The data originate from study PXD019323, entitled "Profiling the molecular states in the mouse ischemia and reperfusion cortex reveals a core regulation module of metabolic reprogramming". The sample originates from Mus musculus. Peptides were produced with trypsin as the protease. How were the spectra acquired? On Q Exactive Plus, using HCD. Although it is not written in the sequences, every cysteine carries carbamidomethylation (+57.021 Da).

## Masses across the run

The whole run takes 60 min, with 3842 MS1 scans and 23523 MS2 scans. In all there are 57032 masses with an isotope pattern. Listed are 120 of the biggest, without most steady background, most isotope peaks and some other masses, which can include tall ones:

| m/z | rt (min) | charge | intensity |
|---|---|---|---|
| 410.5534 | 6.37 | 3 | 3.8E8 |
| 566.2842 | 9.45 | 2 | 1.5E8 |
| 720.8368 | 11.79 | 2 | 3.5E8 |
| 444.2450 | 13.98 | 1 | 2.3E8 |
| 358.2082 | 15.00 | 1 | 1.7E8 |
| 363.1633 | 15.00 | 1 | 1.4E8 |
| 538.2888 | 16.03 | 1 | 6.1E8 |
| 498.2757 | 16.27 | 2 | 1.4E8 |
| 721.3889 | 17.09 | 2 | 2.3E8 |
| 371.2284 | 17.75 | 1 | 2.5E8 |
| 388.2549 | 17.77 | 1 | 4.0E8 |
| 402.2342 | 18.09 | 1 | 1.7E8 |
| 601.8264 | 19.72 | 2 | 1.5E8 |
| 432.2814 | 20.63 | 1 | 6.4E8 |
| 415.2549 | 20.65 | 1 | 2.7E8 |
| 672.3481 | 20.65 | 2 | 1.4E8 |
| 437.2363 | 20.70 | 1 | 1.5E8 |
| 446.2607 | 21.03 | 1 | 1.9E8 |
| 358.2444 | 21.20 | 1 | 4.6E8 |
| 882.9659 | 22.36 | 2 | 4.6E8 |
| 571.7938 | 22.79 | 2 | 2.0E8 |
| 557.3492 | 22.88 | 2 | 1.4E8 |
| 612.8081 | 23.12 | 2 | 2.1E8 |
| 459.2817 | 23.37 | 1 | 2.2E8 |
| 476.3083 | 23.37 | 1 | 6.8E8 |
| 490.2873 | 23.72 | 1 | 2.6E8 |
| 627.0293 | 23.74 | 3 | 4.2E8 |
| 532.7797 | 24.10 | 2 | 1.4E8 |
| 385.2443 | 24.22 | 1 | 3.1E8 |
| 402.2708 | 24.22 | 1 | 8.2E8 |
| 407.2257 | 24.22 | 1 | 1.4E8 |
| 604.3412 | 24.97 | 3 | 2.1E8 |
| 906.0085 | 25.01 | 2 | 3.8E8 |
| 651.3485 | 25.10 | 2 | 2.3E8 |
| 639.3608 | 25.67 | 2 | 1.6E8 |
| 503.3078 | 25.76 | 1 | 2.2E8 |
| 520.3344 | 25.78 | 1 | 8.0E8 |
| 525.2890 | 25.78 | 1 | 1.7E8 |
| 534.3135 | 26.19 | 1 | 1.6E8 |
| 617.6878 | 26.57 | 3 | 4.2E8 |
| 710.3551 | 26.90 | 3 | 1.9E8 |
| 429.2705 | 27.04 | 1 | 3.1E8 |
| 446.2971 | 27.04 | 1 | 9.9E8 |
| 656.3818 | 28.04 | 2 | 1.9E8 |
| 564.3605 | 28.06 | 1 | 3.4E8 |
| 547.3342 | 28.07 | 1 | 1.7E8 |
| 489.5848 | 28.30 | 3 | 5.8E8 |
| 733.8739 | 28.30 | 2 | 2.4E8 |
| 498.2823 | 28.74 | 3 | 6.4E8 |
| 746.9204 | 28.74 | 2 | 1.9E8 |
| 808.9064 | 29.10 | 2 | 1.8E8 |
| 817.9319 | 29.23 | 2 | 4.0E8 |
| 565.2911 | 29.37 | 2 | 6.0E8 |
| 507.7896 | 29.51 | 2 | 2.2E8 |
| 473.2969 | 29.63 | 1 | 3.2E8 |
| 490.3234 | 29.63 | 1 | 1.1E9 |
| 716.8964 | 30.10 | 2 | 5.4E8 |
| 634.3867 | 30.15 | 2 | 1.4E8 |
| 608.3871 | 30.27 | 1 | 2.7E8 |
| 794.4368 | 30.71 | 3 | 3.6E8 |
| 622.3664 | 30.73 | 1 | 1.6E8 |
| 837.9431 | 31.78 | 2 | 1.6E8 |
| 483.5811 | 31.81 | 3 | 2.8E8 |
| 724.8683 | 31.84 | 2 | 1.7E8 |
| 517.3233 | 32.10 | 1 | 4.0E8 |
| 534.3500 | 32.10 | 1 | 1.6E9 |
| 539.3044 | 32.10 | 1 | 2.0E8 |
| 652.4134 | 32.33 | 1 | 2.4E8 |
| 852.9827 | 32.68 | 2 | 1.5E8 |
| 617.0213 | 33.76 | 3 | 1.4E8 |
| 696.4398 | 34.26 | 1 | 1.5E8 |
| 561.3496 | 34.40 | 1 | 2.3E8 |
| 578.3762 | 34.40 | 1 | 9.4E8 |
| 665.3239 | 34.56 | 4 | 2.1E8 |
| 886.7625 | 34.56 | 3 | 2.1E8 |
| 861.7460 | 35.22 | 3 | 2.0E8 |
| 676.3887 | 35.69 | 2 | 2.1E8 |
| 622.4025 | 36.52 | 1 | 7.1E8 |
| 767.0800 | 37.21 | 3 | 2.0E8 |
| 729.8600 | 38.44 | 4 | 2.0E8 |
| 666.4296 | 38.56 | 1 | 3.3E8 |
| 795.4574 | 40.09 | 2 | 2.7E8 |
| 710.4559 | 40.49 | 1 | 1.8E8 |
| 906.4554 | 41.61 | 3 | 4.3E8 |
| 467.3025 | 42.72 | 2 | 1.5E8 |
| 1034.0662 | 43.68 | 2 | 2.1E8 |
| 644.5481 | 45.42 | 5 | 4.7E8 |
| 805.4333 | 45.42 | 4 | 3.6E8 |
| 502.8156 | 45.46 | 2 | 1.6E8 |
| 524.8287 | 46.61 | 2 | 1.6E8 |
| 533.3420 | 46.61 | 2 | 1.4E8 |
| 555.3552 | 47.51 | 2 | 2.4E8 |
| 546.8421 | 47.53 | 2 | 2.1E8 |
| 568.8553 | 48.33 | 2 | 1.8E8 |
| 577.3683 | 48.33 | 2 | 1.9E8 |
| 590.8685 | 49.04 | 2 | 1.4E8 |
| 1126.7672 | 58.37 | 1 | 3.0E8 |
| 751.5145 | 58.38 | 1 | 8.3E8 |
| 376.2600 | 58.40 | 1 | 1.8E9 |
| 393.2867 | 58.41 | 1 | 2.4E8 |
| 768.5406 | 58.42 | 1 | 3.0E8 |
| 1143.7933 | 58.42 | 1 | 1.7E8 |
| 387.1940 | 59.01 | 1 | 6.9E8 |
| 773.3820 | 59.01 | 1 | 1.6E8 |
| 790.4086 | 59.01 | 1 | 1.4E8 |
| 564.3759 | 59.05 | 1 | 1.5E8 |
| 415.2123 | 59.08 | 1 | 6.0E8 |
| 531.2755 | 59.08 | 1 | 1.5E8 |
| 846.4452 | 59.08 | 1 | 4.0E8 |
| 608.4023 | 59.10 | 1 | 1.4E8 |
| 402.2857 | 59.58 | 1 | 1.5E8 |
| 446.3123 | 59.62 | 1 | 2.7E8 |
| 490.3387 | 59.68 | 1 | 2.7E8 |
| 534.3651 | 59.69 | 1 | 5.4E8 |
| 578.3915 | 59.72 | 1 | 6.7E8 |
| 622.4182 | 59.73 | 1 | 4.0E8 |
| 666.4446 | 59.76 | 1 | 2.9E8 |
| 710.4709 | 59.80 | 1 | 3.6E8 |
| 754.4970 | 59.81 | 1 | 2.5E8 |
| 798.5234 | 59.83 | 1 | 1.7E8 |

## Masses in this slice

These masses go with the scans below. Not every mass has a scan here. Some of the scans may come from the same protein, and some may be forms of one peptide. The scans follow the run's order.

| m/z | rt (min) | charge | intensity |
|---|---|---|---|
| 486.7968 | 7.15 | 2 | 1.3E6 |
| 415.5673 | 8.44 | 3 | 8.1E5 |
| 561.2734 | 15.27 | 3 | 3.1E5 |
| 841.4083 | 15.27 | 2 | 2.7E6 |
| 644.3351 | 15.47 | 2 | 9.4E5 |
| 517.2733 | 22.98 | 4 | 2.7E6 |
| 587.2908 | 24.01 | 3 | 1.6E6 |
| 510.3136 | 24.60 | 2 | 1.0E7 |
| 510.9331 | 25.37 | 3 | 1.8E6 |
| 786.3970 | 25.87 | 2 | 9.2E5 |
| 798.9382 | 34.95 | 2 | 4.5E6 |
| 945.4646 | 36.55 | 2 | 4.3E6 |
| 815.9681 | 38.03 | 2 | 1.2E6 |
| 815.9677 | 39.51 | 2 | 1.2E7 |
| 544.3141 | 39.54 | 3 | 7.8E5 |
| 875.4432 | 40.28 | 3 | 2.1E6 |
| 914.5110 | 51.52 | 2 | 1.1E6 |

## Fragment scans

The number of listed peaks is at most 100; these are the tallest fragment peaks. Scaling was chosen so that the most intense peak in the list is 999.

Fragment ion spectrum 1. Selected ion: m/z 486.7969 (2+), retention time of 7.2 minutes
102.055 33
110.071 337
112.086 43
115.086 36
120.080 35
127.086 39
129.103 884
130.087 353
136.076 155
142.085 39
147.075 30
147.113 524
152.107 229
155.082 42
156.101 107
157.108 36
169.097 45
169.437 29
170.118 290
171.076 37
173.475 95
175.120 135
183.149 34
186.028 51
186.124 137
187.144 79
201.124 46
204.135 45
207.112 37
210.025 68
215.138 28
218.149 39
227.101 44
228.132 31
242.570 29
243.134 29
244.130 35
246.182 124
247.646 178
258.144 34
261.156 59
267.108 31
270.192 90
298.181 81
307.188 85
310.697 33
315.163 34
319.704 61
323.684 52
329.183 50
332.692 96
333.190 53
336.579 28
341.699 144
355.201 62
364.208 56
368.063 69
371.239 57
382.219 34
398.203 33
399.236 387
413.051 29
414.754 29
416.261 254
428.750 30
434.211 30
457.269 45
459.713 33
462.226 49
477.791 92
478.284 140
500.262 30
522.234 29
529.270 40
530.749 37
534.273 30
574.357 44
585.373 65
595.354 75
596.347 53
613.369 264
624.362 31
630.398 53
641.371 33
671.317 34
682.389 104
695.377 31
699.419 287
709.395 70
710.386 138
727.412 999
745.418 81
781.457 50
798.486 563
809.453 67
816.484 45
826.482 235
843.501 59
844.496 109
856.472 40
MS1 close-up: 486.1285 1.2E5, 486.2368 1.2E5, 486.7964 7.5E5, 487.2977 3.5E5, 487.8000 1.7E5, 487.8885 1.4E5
Marked peaks: 727.412 [b5], 129.103 [y1-H2O], 798.486 [a6], 147.113 [y1], 399.236 [b3], 130.087 [y1-NH3], 699.419 [a5], 613.369 [b4], 826.482 [b6], 478.284 [parent-NH3++], 710.386 [b5-NH3], 246.182 [y2], 477.791 [parent-H2O++], 270.192 [b2], 307.188 [b4++], 298.181 [b4-H2O++], 595.354 [b4-H2O], 709.395 [b5-H2O], 809.453 [b6-NH3], 585.373 [a4], 355.201 [b5-H2O++], 371.239 [a3], 364.208 [b5++], 596.347 [b4-NH3], 329.183 [internal K(+86.04)N], 457.269 [internal LEK(+86.04)], 816.484 [y6], 574.357 [y4], 112.086 [imm. R-NH3], 102.055 [imm. E], 243.134 [internal LE], 215.138 [internal LE-CO]
Call: RLEK(+86.04)NVK
Conf.: 90%
Protein: Dynamin-like GTPase OPA1, mitochondrial (Opa1, P58281)

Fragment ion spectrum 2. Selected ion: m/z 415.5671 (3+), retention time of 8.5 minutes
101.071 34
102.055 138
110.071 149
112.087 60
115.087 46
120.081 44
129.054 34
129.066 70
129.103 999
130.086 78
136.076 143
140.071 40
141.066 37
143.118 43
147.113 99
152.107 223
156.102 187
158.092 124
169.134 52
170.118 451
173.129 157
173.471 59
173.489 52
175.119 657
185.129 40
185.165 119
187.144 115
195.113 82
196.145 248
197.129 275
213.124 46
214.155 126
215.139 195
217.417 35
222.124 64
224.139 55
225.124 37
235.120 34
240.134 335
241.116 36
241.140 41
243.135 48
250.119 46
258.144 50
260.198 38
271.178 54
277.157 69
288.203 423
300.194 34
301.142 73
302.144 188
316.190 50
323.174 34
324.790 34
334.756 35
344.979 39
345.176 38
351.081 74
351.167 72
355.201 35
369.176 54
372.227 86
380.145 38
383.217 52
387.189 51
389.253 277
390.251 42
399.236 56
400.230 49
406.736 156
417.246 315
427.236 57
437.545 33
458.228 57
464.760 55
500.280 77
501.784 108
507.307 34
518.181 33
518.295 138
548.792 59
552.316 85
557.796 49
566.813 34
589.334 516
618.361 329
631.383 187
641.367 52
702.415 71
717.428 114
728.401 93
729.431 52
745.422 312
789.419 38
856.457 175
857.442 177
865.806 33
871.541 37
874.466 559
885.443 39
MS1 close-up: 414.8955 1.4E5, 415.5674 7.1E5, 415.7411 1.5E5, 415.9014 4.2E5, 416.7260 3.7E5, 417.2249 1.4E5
Marked peaks: 175.119 [y1], 874.466 [y6], 288.203 [y2], 417.246 [y3], 745.422 [y5], 215.139 [a2], 631.383 [y4], 857.442 [y6-NH3], 856.457 [y6-H2O], 102.055 [imm. E], 158.092 [y1-NH3], 501.784 [y7++], 728.401 [y5-NH3], 112.087 [imm. R-NH3], 458.228 [internal ENK(+86.04)], 399.236 [y3-H2O], 369.176 [internal EKE-H2O], 271.178 [y2-NH3], 387.189 [internal EKE], 316.190 [y4++], 557.796 [y8-NH3++], 243.135 [b2], 225.124 [b2-H2O]
Call: LEKENK(+86.04)ELR
Conf.: 90%
Protein: Dynamin-like GTPase OPA1, mitochondrial (Opa1, P58281)

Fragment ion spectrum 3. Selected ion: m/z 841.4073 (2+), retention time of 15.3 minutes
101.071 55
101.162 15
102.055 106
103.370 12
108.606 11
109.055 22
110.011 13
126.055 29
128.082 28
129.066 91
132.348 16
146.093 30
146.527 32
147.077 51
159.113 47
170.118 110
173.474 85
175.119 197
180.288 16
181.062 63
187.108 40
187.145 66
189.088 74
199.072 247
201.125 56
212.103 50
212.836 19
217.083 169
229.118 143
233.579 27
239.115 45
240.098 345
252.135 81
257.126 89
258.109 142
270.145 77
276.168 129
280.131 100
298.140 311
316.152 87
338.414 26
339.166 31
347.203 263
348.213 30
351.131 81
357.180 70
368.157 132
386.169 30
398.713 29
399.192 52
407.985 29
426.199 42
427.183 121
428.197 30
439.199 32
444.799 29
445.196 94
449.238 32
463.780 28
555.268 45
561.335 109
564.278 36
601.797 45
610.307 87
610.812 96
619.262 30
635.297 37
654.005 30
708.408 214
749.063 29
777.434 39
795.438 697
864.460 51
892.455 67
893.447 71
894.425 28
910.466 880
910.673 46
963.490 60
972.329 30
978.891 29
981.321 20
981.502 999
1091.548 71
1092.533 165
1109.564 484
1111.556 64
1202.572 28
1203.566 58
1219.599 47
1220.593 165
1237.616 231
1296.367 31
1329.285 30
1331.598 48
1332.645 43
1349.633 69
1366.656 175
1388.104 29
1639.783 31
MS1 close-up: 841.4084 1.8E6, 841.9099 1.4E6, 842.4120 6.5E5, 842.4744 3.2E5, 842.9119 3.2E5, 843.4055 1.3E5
Marked peaks: 981.502 [y8], 910.466 [y7], 795.438 [y6], 1109.564 [y9], 240.098 [internal EQ-H2O], 298.140 [b3-H2O], 347.203 [y3], 199.072 [b2-H2O], 1237.616 [y10], 708.408 [y5], 175.119 [y1], 1366.656 [y11], 217.083 [b2], 1092.533 [y9-NH3], 1220.593 [y10-NH3], 229.118 [internal VE], 258.109 [internal EQ], 368.157 [internal EQQ-H2O], 276.168 [y2], 427.183 [b4-H2O], 561.335 [y4], 102.055 [a1], 610.812 [y10-H2O++ isotope], 445.196 [b4], 257.126 [internal QQ], 610.307 [y10-H2O++], 316.152 [b3], 189.088 [a2], 1091.548 [y9-H2O], 893.447 [y7-NH3], 357.180 [internal VEQ], 1349.633 [y11-NH3], 892.455 [y7-H2O], 963.490 [y8-H2O], 201.125 [internal VE-CO], 101.071 [imm. Q], 159.113 [internal SV-CO], 1219.599 [y10-H2O], 187.108 [internal SV], 777.434 [y6-H2O], 449.238 [internal SFK(+86.04)], 339.166 [internal VEQ-H2O], 386.169 [internal EQQ]
Call: ESVEQQADSFK(+86.04)ATR
Conf.: 90%
Protein: Dynamin-like GTPase OPA1, mitochondrial (Opa1, P58281)

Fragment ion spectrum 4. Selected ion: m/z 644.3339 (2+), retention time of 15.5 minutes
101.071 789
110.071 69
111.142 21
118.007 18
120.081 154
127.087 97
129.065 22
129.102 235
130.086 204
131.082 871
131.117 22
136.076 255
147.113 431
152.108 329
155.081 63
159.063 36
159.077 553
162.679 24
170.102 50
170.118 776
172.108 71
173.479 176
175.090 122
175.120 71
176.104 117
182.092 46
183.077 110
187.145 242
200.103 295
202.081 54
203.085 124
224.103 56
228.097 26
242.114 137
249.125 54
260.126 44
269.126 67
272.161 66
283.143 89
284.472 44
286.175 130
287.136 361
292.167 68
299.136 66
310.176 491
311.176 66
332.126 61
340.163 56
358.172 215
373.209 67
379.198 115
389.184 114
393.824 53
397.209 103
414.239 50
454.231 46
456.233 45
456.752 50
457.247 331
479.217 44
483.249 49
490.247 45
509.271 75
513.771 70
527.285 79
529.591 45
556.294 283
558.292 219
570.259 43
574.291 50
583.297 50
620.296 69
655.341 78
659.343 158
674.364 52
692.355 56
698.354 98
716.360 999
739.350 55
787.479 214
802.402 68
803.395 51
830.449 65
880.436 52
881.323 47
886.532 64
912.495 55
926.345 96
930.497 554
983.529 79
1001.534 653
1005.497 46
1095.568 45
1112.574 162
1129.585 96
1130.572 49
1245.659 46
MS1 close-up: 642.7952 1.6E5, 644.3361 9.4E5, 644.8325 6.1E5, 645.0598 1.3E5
Marked peaks: 716.360 [y6], 131.082 [a2], 101.071 [imm. Q], 1001.534 [y8], 930.497 [y7], 159.077 [b2], 310.176 [y2], 147.113 [y1], 287.136 [b3], 457.247 [y3], 200.103 [internal AQ], 556.294 [y9-H2O++], 136.076 [imm. Y], 129.102 [y1-H2O], 558.292 [y4], 358.172 [b4], 130.086 [y1-NH3], 1112.574 [y9-NH3], 659.343 [y5], 120.081 [imm. F], 242.114 [internal GTT-H2O], 286.175 [internal AK(+86.04)], 698.354 [y6-H2O], 1129.585 [y9], 983.529 [y8-H2O], 172.108 [internal AQ-CO], 292.167 [y2-H2O], 373.209 [internal K(+86.04)GT], 269.126 [b3-H2O], 272.161 [internal K(+86.04)G], 340.163 [b4-H2O], 912.495 [y7-H2O], 249.125 [internal TF], 456.752 [y7-H2O++], 414.239 [internal QAK(+86.04)], 260.126 [internal GTT]
Call: SAQAK(+86.04)GTTFYK
Conf.: 90%
Protein: Proton-coupled zinc antiporter SLC30A9, mitochondrial (Slc30a9, Q5IRJ6)

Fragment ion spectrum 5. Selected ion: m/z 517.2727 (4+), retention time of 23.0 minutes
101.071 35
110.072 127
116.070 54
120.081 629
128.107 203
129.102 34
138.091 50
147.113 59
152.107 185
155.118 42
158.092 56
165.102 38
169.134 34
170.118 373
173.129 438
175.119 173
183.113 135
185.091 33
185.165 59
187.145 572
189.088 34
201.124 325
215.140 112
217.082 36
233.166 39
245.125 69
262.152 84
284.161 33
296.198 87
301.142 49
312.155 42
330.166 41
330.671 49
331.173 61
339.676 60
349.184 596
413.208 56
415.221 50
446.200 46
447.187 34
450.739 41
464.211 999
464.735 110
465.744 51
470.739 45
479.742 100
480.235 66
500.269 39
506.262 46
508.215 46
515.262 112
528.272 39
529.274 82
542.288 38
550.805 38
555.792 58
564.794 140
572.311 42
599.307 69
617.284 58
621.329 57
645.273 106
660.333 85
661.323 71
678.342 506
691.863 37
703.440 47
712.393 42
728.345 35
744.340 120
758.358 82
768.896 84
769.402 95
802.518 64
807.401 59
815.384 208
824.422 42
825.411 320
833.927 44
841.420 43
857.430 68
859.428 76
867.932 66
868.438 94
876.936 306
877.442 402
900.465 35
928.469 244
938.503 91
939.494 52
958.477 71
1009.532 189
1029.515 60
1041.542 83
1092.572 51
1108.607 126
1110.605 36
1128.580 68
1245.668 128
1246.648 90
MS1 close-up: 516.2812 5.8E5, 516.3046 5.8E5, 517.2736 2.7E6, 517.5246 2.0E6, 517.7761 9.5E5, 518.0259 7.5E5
Marked peaks: 464.211 [y4], 120.081 [imm. F], 349.184 [y3], 187.145 [internal TL-CO], 678.342 [y5], 173.129 [a2], 877.442 [y15++ isotope], 201.124 [b2], 825.411 [y6], 876.936 [y15++], 1009.532 [y8], 175.119 [y1], 564.794 [b11++], 183.113 [b2-H2O], 1245.668 [y10], 110.072 [imm. H], 1108.607 [y9], 215.140 [internal TL], 479.742 [b9++], 769.402 [y13++ isotope], 868.438 [y15-H2O++ isotope], 938.503 [y7], 296.198 [b3-H2O], 660.333 [y5-H2O], 262.152 [y2], 768.896 [y13++], 529.274 [b10++], 958.477 [b9], 661.323 [y5-NH3], 245.125 [y2-NH3], 1128.580 [b11], 867.932 [y15-H2O++], 331.173 [y3-H2O], 339.676 [y5++], 807.401 [y6-H2O], 555.792 [b11-H2O++], 413.208 [y6++], 158.092 [y1-NH3], 330.671 [y5-H2O++], 446.200 [y4-H2O], 470.739 [b9-H2O++], 824.422 [y14-H2O++], 330.166 [internal K(+86.04)D], 542.288 [internal PHHVA], 691.863 [y11++], 217.082 [internal SE], 447.187 [y4-NH3], 189.088 [internal SE-CO]
Call: VTLSEGPHHVALFK(+86.04)DSSR
Conf.: 90%
Protein: Dynamin-like GTPase OPA1, mitochondrial (Opa1, P58281)

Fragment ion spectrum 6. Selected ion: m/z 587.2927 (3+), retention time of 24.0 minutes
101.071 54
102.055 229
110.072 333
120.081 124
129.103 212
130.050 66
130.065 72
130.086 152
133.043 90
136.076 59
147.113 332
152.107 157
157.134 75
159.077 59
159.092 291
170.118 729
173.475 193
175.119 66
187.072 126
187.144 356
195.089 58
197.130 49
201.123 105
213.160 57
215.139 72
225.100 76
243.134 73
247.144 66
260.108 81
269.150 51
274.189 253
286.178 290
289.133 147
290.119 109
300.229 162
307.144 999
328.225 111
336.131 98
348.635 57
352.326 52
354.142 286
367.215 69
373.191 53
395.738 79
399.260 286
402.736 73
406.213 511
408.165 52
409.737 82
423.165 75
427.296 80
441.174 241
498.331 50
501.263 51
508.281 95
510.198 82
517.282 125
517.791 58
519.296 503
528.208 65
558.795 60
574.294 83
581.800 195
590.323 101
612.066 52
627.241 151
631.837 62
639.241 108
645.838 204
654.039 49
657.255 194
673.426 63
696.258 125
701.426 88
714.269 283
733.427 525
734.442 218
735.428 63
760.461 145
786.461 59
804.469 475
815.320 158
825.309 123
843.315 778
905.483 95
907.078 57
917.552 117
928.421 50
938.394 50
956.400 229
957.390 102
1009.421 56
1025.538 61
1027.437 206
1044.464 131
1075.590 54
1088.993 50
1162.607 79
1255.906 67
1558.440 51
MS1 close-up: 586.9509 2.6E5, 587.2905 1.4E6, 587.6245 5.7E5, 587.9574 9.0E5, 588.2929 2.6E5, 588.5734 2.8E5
Marked peaks: 307.144 [y2], 843.315 [b8], 733.427 [y5], 406.213 [y3], 519.296 [y4], 804.469 [y6], 110.072 [imm. H], 147.113 [y1], 286.178 [internal AK(+86.04)], 399.260 [internal LAK(+86.04)], 354.142 [b3], 714.269 [b7], 441.174 [b4], 102.055 [imm. E], 956.400 [b9], 129.103 [y1-H2O], 1027.437 [b10], 657.255 [b6], 300.229 [internal K(+86.04)L-CO], 815.320 [a8], 130.086 [y1-NH3], 289.133 [y2-H2O], 187.072 [internal EG], 696.258 [b7-H2O], 825.309 [b8-H2O], 917.552 [y7], 328.225 [internal K(+86.04)L], 290.119 [y2-NH3], 639.241 [b6-H2O], 336.131 [b3-H2O], 133.043 [imm. C(cam)], 510.198 [b5-H2O], 260.108 [internal VC], 427.296 [internal K(+86.04)LV], 225.100 [internal HS], 423.165 [b4-H2O], 402.736 [y6++], 243.134 [internal EL], 215.139 [internal EL-CO], 367.215 [y5++], 528.208 [b5], 159.077 [internal EG-CO], 348.635 [b7-H2O++], 213.160 [internal LV], 1009.421 [b10-H2O], 373.191 [internal LVC], 498.331 [internal AK(+86.04)LV], 938.394 [b9-H2O]
Call: SEHSSEGELAK(+86.04)LVCK
Conf.: 90%
Protein: Basigin (Bsg, P18572)

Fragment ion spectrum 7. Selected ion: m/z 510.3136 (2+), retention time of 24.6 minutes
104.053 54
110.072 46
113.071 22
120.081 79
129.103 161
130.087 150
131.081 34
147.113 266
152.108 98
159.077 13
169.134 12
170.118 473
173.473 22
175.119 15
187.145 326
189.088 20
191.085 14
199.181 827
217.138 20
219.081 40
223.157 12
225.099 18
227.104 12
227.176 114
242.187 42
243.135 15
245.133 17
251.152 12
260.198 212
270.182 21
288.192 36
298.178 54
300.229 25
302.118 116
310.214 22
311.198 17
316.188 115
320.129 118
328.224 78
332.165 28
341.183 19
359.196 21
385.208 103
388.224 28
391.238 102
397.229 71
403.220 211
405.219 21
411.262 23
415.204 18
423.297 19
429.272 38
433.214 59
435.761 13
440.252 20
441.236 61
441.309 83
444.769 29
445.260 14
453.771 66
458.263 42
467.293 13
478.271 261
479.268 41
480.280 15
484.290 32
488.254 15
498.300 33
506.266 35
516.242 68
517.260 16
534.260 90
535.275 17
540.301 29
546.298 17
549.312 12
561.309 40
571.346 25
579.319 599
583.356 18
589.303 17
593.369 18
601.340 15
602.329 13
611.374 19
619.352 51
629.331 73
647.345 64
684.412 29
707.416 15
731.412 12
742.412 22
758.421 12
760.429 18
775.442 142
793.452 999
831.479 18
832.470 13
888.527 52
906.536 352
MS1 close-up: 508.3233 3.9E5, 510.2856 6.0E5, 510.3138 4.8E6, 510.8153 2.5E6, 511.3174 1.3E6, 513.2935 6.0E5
Marked peaks: 793.452 [y6], 199.181 [a2], 579.319 [y5], 906.536 [y7], 147.113 [y1], 478.271 [y4], 260.198 [y2], 403.220 [internal K(+86.04)TS], 129.103 [y1-H2O], 130.087 [y1-NH3], 775.442 [y6-H2O], 320.129 [internal TSM], 302.118 [internal TSM-H2O], 316.188 [internal K(+86.04)T], 227.176 [b2], 385.208 [internal K(+86.04)TS-H2O], 391.238 [y3], 534.260 [internal K(+86.04)TSM], 441.309 [b3], 328.224 [internal LK(+86.04)], 397.229 [y6++], 453.771 [y7++], 433.214 [internal TSML], 298.178 [internal K(+86.04)T-H2O], 104.053 [imm. M], 888.527 [y7-H2O], 242.187 [y2-H2O], 561.309 [y5-H2O], 219.081 [internal SM], 429.272 [internal LK(+86.04)T], 288.192 [internal K(+86.04)T-CO], 444.769 [y7-H2O++], 332.165 [internal SML], 388.224 [y6-H2O++], 300.229 [internal LK(+86.04)-CO], 411.262 [internal LK(+86.04)T-H2O], 742.412 [b6-H2O], 189.088 [internal TS], 217.138 [internal ML-CO], 423.297 [b3-H2O], 611.374 [b5-H2O], 760.429 [b6], 245.133 [internal ML], 445.260 [y7-NH3++], 191.085 [internal SM-CO]
Call: LLK(+86.04)TSMLK
Conf.: 90%
Protein: Dynamin-like GTPase OPA1, mitochondrial (Opa1, P58281)

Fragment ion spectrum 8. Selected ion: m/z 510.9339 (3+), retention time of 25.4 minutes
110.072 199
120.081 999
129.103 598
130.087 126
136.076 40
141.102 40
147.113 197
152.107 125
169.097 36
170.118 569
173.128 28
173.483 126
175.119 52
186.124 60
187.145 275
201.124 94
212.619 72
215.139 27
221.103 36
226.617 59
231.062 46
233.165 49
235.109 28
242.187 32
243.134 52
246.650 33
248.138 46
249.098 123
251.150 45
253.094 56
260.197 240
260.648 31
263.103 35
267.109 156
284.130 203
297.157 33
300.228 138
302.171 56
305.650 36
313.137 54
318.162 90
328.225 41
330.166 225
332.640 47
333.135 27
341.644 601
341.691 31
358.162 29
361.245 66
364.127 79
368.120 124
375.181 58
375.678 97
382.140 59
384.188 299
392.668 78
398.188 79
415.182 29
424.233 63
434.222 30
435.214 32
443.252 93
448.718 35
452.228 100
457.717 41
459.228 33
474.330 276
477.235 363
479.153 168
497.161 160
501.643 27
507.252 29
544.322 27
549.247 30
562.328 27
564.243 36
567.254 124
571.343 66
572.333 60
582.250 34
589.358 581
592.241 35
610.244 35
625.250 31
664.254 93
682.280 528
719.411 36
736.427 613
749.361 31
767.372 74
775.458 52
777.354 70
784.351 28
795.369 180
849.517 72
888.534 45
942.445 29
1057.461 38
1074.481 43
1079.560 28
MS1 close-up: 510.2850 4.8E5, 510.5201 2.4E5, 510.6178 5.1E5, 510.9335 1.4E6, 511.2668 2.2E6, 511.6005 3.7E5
Marked peaks: 120.081 [imm. F], 736.427 [y5], 341.644 [b6++], 129.103 [y1-H2O], 589.358 [y4], 682.280 [b6], 477.235 [internal FDK(+86.04)], 474.330 [y3], 260.197 [y2], 330.166 [internal DK(+86.04)], 284.130 [b5++], 110.072 [imm. H], 147.113 [y1], 795.369 [b7], 497.161 [internal EHDD], 267.109 [internal EH], 300.228 [internal K(+86.04)L-CO], 130.087 [y1-NH3], 567.254 [b5], 368.120 [internal HDD], 249.098 [internal EH-H2O], 452.228 [b4], 443.252 [internal DK(+86.04)L], 398.188 [b7++], 364.127 [internal EHD-H2O], 767.372 [a7], 849.517 [y6], 777.354 [b7-H2O], 571.343 [y4-H2O], 424.233 [a4], 572.333 [y4-NH3], 186.124 [b2], 382.140 [internal EHD], 226.617 [b4++], 253.094 [internal HD], 302.171 [internal DK(+86.04)-CO], 332.640 [b6-H2O++], 231.062 [internal DD], 328.225 [internal K(+86.04)L], 1057.461 [b9], 169.097 [b2-NH3], 263.103 [internal FD], 297.157 [b3-H2O], 242.187 [y2-H2O], 549.247 [b5-H2O], 1079.560 [y8], 235.109 [internal FD-CO], 333.135 [b6-NH3++]
Call: GKEHDDIFDK(+86.04)LK
Conf.: 90%
Protein: Dynamin-like GTPase OPA1, mitochondrial (Opa1, P58281)

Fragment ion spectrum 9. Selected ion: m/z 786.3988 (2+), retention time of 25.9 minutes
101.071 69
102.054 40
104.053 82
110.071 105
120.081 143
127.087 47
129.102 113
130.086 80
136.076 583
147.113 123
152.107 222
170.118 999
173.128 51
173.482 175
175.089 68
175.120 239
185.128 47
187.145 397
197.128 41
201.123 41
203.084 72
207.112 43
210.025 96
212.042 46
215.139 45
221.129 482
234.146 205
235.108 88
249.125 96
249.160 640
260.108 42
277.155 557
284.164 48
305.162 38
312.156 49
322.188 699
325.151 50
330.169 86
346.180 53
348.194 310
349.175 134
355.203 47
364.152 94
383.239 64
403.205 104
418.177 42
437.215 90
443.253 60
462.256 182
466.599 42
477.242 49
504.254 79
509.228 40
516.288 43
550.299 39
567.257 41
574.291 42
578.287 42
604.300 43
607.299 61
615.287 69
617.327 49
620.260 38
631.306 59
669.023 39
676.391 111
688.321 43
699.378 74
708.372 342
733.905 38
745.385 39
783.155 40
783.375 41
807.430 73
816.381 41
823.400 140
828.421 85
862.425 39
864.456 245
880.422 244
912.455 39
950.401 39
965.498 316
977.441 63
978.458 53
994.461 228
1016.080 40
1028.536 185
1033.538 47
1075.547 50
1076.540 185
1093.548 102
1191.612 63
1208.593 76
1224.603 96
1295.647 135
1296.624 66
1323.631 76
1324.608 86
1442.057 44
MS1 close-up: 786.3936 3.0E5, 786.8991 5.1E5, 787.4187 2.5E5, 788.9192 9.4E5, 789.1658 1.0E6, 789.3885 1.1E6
Marked peaks: 249.160 [a2], 136.076 [imm. Y], 277.155 [b2], 965.498 [y8], 348.194 [b3], 864.456 [y7], 234.146 [y2], 1076.540 [y9-NH3], 462.256 [y4], 1295.647 [y11], 349.175 [y3], 147.113 [y1], 129.102 [y1-H2O], 676.391 [y5], 403.205 [internal GMK(+86.04)], 1093.548 [y9], 1224.603 [y10], 104.053 [imm. M], 130.086 [y1-NH3], 504.254 [internal TGMK(+86.04)], 807.430 [y6], 101.071 [imm. Q], 607.299 [b5], 443.253 [internal K(+86.04)ID], 1075.547 [y9-H2O], 604.300 [y10-NH3++], 516.288 [internal GMK(+86.04)I], 574.291 [internal MK(+86.04)ID], 418.177 [internal MQTG]
Call: LYAMQTGMK(+86.04)IDSK
Conf.: 90%
Protein: Vacuolar protein sorting-associated protein VTA1 homolog (Vta1, Q9CR26)

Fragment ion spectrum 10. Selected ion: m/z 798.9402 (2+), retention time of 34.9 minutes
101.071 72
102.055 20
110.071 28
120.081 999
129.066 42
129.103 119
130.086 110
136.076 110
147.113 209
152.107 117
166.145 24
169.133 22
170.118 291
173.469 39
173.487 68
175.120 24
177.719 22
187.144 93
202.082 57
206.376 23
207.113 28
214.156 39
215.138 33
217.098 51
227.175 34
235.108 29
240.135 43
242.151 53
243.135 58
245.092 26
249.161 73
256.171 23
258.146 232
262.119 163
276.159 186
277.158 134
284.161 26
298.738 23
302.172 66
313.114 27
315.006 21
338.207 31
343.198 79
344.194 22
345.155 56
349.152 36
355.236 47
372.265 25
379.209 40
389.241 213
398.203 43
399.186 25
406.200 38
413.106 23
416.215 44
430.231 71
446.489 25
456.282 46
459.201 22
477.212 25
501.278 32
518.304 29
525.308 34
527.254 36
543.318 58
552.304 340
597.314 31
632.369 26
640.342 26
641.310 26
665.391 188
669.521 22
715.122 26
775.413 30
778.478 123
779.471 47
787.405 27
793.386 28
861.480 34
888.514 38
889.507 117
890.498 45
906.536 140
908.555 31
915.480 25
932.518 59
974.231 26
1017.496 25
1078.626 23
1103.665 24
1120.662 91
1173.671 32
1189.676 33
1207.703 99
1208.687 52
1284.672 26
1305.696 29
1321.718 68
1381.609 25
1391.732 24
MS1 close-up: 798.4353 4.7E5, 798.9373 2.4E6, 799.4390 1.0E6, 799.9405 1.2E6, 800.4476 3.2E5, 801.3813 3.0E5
Marked peaks: 120.081 [imm. F], 552.304 [y4], 258.146 [y2-H2O], 389.241 [y3], 147.113 [y1], 665.391 [y5], 276.159 [y2], 262.119 [internal FN], 906.536 [y7], 277.158 [internal LY], 778.478 [y6], 129.103 [y1-H2O], 889.507 [y7-NH3], 130.086 [y1-NH3], 136.076 [imm. Y], 1207.703 [y9], 1120.662 [y8], 343.198 [internal K(+86.04)Q], 249.161 [internal LY-CO], 101.071 [a2], 430.231 [internal SK(+86.04)Q], 1321.718 [b11], 302.172 [internal SK(+86.04)], 543.318 [internal SK(+86.04)QL], 243.135 [internal LE], 202.082 [internal NS], 242.151 [internal QL], 355.236 [internal QLL], 456.282 [internal K(+86.04)QL], 416.215 [internal NSK(+86.04)], 398.203 [internal NSK(+86.04)-H2O], 129.066 [b2], 214.156 [internal QL-CO], 406.200 [internal YLE], 888.514 [y7-H2O], 349.152 [internal FNS], 227.175 [internal LL], 215.138 [internal LE-CO], 1189.676 [y9-H2O], 284.161 [internal SK(+86.04)-H2O], 477.212 [b5], 459.201 [b5-H2O], 102.055 [imm. E]
Call: GAFNSK(+86.04)QLLYLEK
Conf.: 90%
Protein: Protein tyrosine phosphatase type IVA 1 (Ptp4a1, Q63739) (or a close relative)

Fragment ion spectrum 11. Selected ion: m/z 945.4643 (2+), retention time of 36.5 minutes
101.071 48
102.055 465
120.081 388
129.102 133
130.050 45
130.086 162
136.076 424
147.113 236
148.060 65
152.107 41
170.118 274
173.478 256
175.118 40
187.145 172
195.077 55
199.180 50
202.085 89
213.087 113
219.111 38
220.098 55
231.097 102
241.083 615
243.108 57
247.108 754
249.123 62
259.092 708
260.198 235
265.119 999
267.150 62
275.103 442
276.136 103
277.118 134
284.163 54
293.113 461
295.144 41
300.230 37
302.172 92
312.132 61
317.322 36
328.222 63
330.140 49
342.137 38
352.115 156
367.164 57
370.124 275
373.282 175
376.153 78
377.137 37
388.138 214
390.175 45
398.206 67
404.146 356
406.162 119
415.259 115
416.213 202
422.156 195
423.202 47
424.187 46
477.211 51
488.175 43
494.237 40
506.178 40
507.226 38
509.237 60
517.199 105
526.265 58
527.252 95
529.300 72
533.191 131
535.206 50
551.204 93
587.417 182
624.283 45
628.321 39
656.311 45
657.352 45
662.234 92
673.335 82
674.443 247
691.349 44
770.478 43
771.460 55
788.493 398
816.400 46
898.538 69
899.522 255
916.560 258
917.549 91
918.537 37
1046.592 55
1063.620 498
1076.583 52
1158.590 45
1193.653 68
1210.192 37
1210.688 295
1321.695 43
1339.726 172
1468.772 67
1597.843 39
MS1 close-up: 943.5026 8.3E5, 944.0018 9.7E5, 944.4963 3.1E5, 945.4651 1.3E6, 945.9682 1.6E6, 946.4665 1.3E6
Marked peaks: 265.119 [a2], 259.092 [internal EE], 241.083 [internal EE-H2O], 1063.620 [y8], 102.055 [a1], 293.113 [b2], 275.103 [b2-H2O], 136.076 [imm. Y], 788.493 [y6], 120.081 [imm. F], 404.146 [b3-H2O], 1210.688 [y9], 370.124 [internal EEE-H2O], 916.560 [y7], 899.522 [y7-NH3], 674.443 [y5], 147.113 [y1], 260.198 [y2], 388.138 [internal EEE], 416.213 [internal NSK(+86.04)], 422.156 [b3], 587.417 [y4], 373.282 [y3], 1339.726 [y10], 130.086 [y1-NH3], 277.118 [internal EF], 129.102 [y1-H2O], 533.191 [b4-H2O], 406.162 [internal EEF], 415.259 [internal SK(+86.04)L], 276.136 [internal FQ], 231.097 [internal EE-CO], 551.204 [b4], 302.172 [internal SK(+86.04)], 662.234 [b5-H2O], 202.085 [internal NS], 529.300 [internal NSK(+86.04)L], 898.538 [y7-H2O], 1193.653 [y9-NH3], 1468.772 [y11], 398.206 [internal NSK(+86.04)-H2O], 328.222 [internal K(+86.04)L], 267.150 [internal FF-CO], 249.123 [internal EF-CO], 312.132 [internal QNS-H2O], 243.108 [internal QN], 1046.592 [y8-NH3], 771.460 [y6-NH3], 284.163 [internal SK(+86.04)-H2O], 477.211 [internal FQNS], 535.206 [internal EEEF], 330.140 [internal QNS], 101.071 [imm. Q], 423.202 [internal FFQ], 424.187 [internal EFF], 770.478 [y6-H2O], 1321.695 [y10-H2O], 295.144 [internal FF], 1597.843 [y12], 300.230 [internal K(+86.04)L-CO]
Call: EYEEEFFQNSK(+86.04)LLK
Conf.: 90%
Protein: Dynamin-like GTPase OPA1, mitochondrial (Opa1, P58281)

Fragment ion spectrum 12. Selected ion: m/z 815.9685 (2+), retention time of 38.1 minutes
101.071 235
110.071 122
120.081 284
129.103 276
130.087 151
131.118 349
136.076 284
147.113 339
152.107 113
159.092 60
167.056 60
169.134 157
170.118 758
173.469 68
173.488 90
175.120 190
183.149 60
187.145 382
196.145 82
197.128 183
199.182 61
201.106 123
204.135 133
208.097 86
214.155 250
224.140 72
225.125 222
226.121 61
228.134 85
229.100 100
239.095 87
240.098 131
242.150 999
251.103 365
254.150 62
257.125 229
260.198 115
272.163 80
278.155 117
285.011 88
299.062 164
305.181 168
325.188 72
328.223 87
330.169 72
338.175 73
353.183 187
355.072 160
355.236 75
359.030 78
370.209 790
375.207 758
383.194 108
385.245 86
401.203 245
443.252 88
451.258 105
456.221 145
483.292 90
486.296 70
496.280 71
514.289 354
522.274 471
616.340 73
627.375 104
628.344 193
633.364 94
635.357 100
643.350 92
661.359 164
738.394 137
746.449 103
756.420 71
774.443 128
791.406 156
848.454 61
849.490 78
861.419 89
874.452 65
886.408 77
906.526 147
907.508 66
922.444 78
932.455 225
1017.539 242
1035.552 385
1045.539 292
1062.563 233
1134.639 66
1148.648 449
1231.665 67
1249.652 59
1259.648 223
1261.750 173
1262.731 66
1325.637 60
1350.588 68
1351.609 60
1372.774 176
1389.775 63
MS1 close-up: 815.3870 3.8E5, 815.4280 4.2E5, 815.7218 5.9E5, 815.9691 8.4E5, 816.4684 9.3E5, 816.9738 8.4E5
Marked peaks: 242.150 [b2], 370.209 [b3], 375.207 [y3], 522.274 [y4], 1148.648 [y9], 1035.552 [y8], 514.289 [internal IEGK(+86.04)], 147.113 [y1], 120.081 [imm. F], 129.103 [y1-H2O], 214.155 [a2], 401.203 [internal EGK(+86.04)], 1017.539 [y8-H2O], 101.071 [imm. Q], 225.125 [b2-NH3], 353.183 [b3-NH3], 1372.774 [y11-NH3], 130.087 [y1-NH3], 906.526 [y7], 278.155 [y2], 383.194 [internal EGK(+86.04)-H2O], 635.357 [y5], 483.292 [b4], 385.245 [internal GK(+86.04)L], 849.490 [y6], 355.236 [internal QII], 224.140 [b2-H2O], 1389.775 [y11]
Call: IQQIIEGK(+86.04)LFPMK
Conf.: 90%
Protein: Dynamin-like GTPase OPA1, mitochondrial (Opa1, P58281)

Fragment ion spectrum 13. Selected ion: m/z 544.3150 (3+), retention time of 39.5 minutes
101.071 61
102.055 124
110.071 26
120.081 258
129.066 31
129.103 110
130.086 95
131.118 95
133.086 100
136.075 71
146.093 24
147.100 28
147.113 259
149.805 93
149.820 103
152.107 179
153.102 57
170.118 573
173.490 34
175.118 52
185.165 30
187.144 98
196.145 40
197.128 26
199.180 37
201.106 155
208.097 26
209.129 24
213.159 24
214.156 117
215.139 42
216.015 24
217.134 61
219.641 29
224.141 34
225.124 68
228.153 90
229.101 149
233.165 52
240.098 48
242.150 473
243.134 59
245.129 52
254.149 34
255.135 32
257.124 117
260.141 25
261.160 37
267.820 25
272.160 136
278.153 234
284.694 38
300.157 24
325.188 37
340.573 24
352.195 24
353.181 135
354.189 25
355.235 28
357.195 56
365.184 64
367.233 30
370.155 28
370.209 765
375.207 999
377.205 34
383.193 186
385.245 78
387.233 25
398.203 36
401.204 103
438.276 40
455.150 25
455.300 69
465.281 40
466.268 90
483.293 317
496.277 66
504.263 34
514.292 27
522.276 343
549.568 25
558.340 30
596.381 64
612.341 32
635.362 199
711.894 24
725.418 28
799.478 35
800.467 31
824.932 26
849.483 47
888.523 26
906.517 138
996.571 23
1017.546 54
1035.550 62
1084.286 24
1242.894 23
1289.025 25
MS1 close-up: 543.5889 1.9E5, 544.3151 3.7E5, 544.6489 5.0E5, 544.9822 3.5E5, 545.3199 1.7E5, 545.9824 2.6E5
The same neutral mass as scan 12, in a different charge state. The peaks in common include scan 12's y1, y2, y3, y4, y5, y6, y7 and y8.
Marked peaks: 375.207 [y3], 370.209 [b3], 242.150 [b2], 522.276 [y4], 483.293 [b4], 147.113 [y1], 120.081 [imm. F], 278.153 [y2], 635.362 [y5], 383.193 [internal EGK(+86.04)-H2O], 201.106 [internal PM-CO], 229.101 [internal PM], 906.517 [y7], 272.160 [internal GK(+86.04)], 353.181 [b3-NH3], 102.055 [imm. E], 214.156 [a2], 257.124 [internal QQ], 129.103 [y1-H2O], 401.204 [internal EGK(+86.04)], 130.086 [y1-NH3], 466.268 [b4-NH3], 385.245 [internal GK(+86.04)L], 455.300 [a4], 225.124 [b2-NH3], 596.381 [b5], 1035.550 [y8], 101.071 [imm. Q], 217.134 [internal FP-CO], 243.134 [internal IE], 357.195 [y3-H2O], 1017.546 [y8-H2O], 245.129 [internal FP], 233.165 [internal LF-CO], 849.483 [y6], 215.139 [internal IE-CO], 465.281 [b4-H2O], 261.160 [internal LF], 504.263 [y4-H2O], 224.141 [b2-H2O], 355.235 [internal QII], 725.418 [b6], 514.292 [internal IEGK(+86.04)], 260.141 [y2-H2O], 300.157 [internal IEG], 352.195 [b3-H2O], 996.571 [b8]
Call: IQQIIEGK(+86.04)LFPMK
Conf.: 90%
Protein: Dynamin-like GTPase OPA1, mitochondrial (Opa1, P58281)

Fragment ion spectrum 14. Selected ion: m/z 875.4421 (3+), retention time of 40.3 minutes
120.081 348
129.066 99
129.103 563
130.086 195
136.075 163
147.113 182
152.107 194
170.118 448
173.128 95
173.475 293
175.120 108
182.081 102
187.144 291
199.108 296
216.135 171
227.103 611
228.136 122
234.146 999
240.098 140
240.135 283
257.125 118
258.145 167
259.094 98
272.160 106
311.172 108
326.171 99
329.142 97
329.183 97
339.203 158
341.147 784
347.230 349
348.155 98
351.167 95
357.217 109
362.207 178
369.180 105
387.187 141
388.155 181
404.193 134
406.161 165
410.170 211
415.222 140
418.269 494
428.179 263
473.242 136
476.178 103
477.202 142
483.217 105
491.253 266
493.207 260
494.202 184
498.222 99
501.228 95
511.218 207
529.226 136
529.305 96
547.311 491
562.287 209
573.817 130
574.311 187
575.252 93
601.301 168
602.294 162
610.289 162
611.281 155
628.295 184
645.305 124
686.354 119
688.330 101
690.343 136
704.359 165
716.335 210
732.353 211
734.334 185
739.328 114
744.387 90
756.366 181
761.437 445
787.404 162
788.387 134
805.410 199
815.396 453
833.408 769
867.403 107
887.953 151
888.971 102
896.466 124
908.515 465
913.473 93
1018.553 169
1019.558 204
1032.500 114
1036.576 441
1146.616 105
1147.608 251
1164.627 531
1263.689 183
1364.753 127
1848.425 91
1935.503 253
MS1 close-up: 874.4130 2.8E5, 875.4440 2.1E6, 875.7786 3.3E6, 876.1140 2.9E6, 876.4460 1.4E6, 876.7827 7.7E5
Marked peaks: 234.146 [y2], 341.147 [internal PEN], 833.408 [b7], 227.103 [internal PE], 129.103 [y1-H2O], 1164.627 [y9], 418.269 [y4], 547.311 [y5], 908.515 [y7], 815.396 [b7-H2O], 761.437 [y6], 1036.576 [y8], 347.230 [y3], 120.081 [imm. F], 199.108 [internal PE-CO], 240.135 [b2-H2O], 491.253 [internal FK(+86.04)E], 428.179 [internal PENS], 1147.608 [y9-NH3], 716.335 [b6-H2O], 562.287 [internal FK(+86.04)EA], 1019.558 [y8-NH3], 805.410 [a7], 130.086 [y1-NH3], 574.311 [y9-NH3++], 734.334 [b6], 628.295 [internal PENSTV], 1263.689 [y10], 147.113 [y1], 388.155 [internal EEF-H2O], 362.207 [internal FK(+86.04)], 216.135 [y2-H2O], 1018.553 [y8-H2O], 258.145 [b2], 406.161 [internal EEF], 887.953 [y15-NH3++], 477.202 [internal EEFA], 387.187 [b3], 415.222 [internal K(+86.04)EA], 473.242 [internal FK(+86.04)E-H2O], 529.226 [internal PENST], 404.193 [internal QQF], 573.817 [y9-H2O++], 1364.753 [y11], 896.466 [y15++], 228.136 [internal VQ], 257.125 [internal QQ], 311.172 [internal TVQ-H2O], 272.160 [internal AIS], 369.180 [b3-H2O], 1146.616 [y9-H2O], 326.171 [internal VPE], 498.222 [b4-H2O], 259.094 [internal EE], 348.155 [internal EFA], 329.183 [internal TVQ], 529.305 [y5-H2O]
Call: EKEEFAVPENSTVQQFK(+86.04)EAISK
Conf.: 90%
Protein: Ubiquilin-2 (Ubqln2, Q9QZM0)

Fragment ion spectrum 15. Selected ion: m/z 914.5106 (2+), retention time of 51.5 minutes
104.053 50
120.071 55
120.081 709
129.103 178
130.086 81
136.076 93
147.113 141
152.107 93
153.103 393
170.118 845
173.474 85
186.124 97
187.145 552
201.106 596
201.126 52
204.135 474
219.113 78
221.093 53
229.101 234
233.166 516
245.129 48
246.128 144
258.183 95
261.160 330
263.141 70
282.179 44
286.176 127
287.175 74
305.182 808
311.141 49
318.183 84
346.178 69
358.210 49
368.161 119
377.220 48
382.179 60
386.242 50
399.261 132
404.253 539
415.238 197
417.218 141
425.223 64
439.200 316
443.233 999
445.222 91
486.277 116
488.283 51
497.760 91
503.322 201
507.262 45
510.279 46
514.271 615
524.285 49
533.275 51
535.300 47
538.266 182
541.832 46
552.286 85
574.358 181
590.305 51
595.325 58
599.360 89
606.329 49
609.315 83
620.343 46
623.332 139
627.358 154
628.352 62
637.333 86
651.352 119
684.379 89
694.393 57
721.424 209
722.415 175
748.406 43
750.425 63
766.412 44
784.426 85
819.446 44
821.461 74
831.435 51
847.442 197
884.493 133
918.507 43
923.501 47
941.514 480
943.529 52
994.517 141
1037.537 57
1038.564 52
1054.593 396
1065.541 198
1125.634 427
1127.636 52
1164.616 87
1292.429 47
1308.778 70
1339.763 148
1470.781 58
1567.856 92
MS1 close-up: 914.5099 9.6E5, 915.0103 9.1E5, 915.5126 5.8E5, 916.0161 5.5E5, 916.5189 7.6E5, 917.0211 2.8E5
Marked peaks: 443.233 [internal PMK(+86.04)], 305.182 [y3], 120.081 [imm. F], 514.271 [internal PMK(+86.04)A], 404.253 [y4], 233.166 [a2], 941.514 [y9], 204.135 [y2], 1125.634 [y11], 1054.593 [y10], 261.160 [b2], 439.200 [internal GYFA], 721.424 [y7], 503.322 [y5], 574.358 [y6], 129.103 [y1-H2O], 627.358 [internal PMK(+86.04)AL], 1339.763 [y12], 417.218 [internal MK(+86.04)A], 147.113 [y1], 884.493 [y8], 399.261 [internal K(+86.04)AL], 368.161 [internal GYF], 186.124 [y2-H2O], 136.076 [imm. Y], 1567.856 [y14], 684.379 [internal PMK(+86.04)ALG], 784.426 [y14++], 318.183 [internal FAV], 130.086 [y1-NH3], 287.175 [y3-H2O], 382.179 [internal YFA], 1470.781 [y13], 590.305 [internal FPMK(+86.04)], 104.053 [imm. M], 386.242 [y4-H2O], 358.210 [b3], 923.501 [y9-H2O]
Call: LFPMK(+86.04)ALGYFAVVTGK
Conf.: 90%
Protein: Dynamin-like GTPase OPA1, mitochondrial (Opa1, P58281)

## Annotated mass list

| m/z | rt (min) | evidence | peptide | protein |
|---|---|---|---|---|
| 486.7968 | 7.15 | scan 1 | RLEK(+86.04)NVK | Opa1 |
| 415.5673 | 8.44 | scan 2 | LEKENK(+86.04)ELR | Opa1 |
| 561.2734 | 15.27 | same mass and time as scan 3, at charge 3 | ESVEQQADSFK(+86.04)ATR | Opa1 |
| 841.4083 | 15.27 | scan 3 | ESVEQQADSFK(+86.04)ATR | Opa1 |
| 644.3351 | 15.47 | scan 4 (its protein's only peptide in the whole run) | SAQAK(+86.04)GTTFYK | Slc30a9 (rests on one peptide) |
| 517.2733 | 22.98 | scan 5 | VTLSEGPHHVALFK(+86.04)DSSR | Opa1 |
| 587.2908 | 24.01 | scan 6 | SEHSSEGELAK(+86.04)LVCK | Bsg |
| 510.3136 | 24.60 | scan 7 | LLK(+86.04)TSMLK | Opa1 |
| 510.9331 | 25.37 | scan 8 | GKEHDDIFDK(+86.04)LK | Opa1 |
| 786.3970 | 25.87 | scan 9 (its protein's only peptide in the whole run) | LYAMQTGMK(+86.04)IDSK | Vta1 (rests on one peptide) |
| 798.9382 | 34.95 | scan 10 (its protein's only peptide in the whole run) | GAFNSK(+86.04)QLLYLEK | Ptp4a1 (or a close relative) (rests on one peptide) |
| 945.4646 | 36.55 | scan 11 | EYEEEFFQNSK(+86.04)LLK | Opa1 |
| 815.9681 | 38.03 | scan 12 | IQQIIEGK(+86.04)LFPMK | Opa1 |
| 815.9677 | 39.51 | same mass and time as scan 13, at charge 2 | IQQIIEGK(+86.04)LFPMK | Opa1 |
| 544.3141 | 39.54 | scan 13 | IQQIIEGK(+86.04)LFPMK | Opa1 |
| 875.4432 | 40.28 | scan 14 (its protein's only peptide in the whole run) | EKEEFAVPENSTVQQFK(+86.04)EAISK | Ubqln2 (rests on one peptide) |
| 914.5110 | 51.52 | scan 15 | LFPMK(+86.04)ALGYFAVVTGK | Opa1 |

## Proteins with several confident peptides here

- Scans 1, 2, 3, 5, 7, 8, 11, 12, 13 and 15: 9 peptides of Dynamin-like GTPase OPA1, mitochondrial (Opa1, P58281). These scans cover residues 236-244, 329-346, 482-505, 517-535, 558-571, 690-701 and 905-911 of its 960 residues.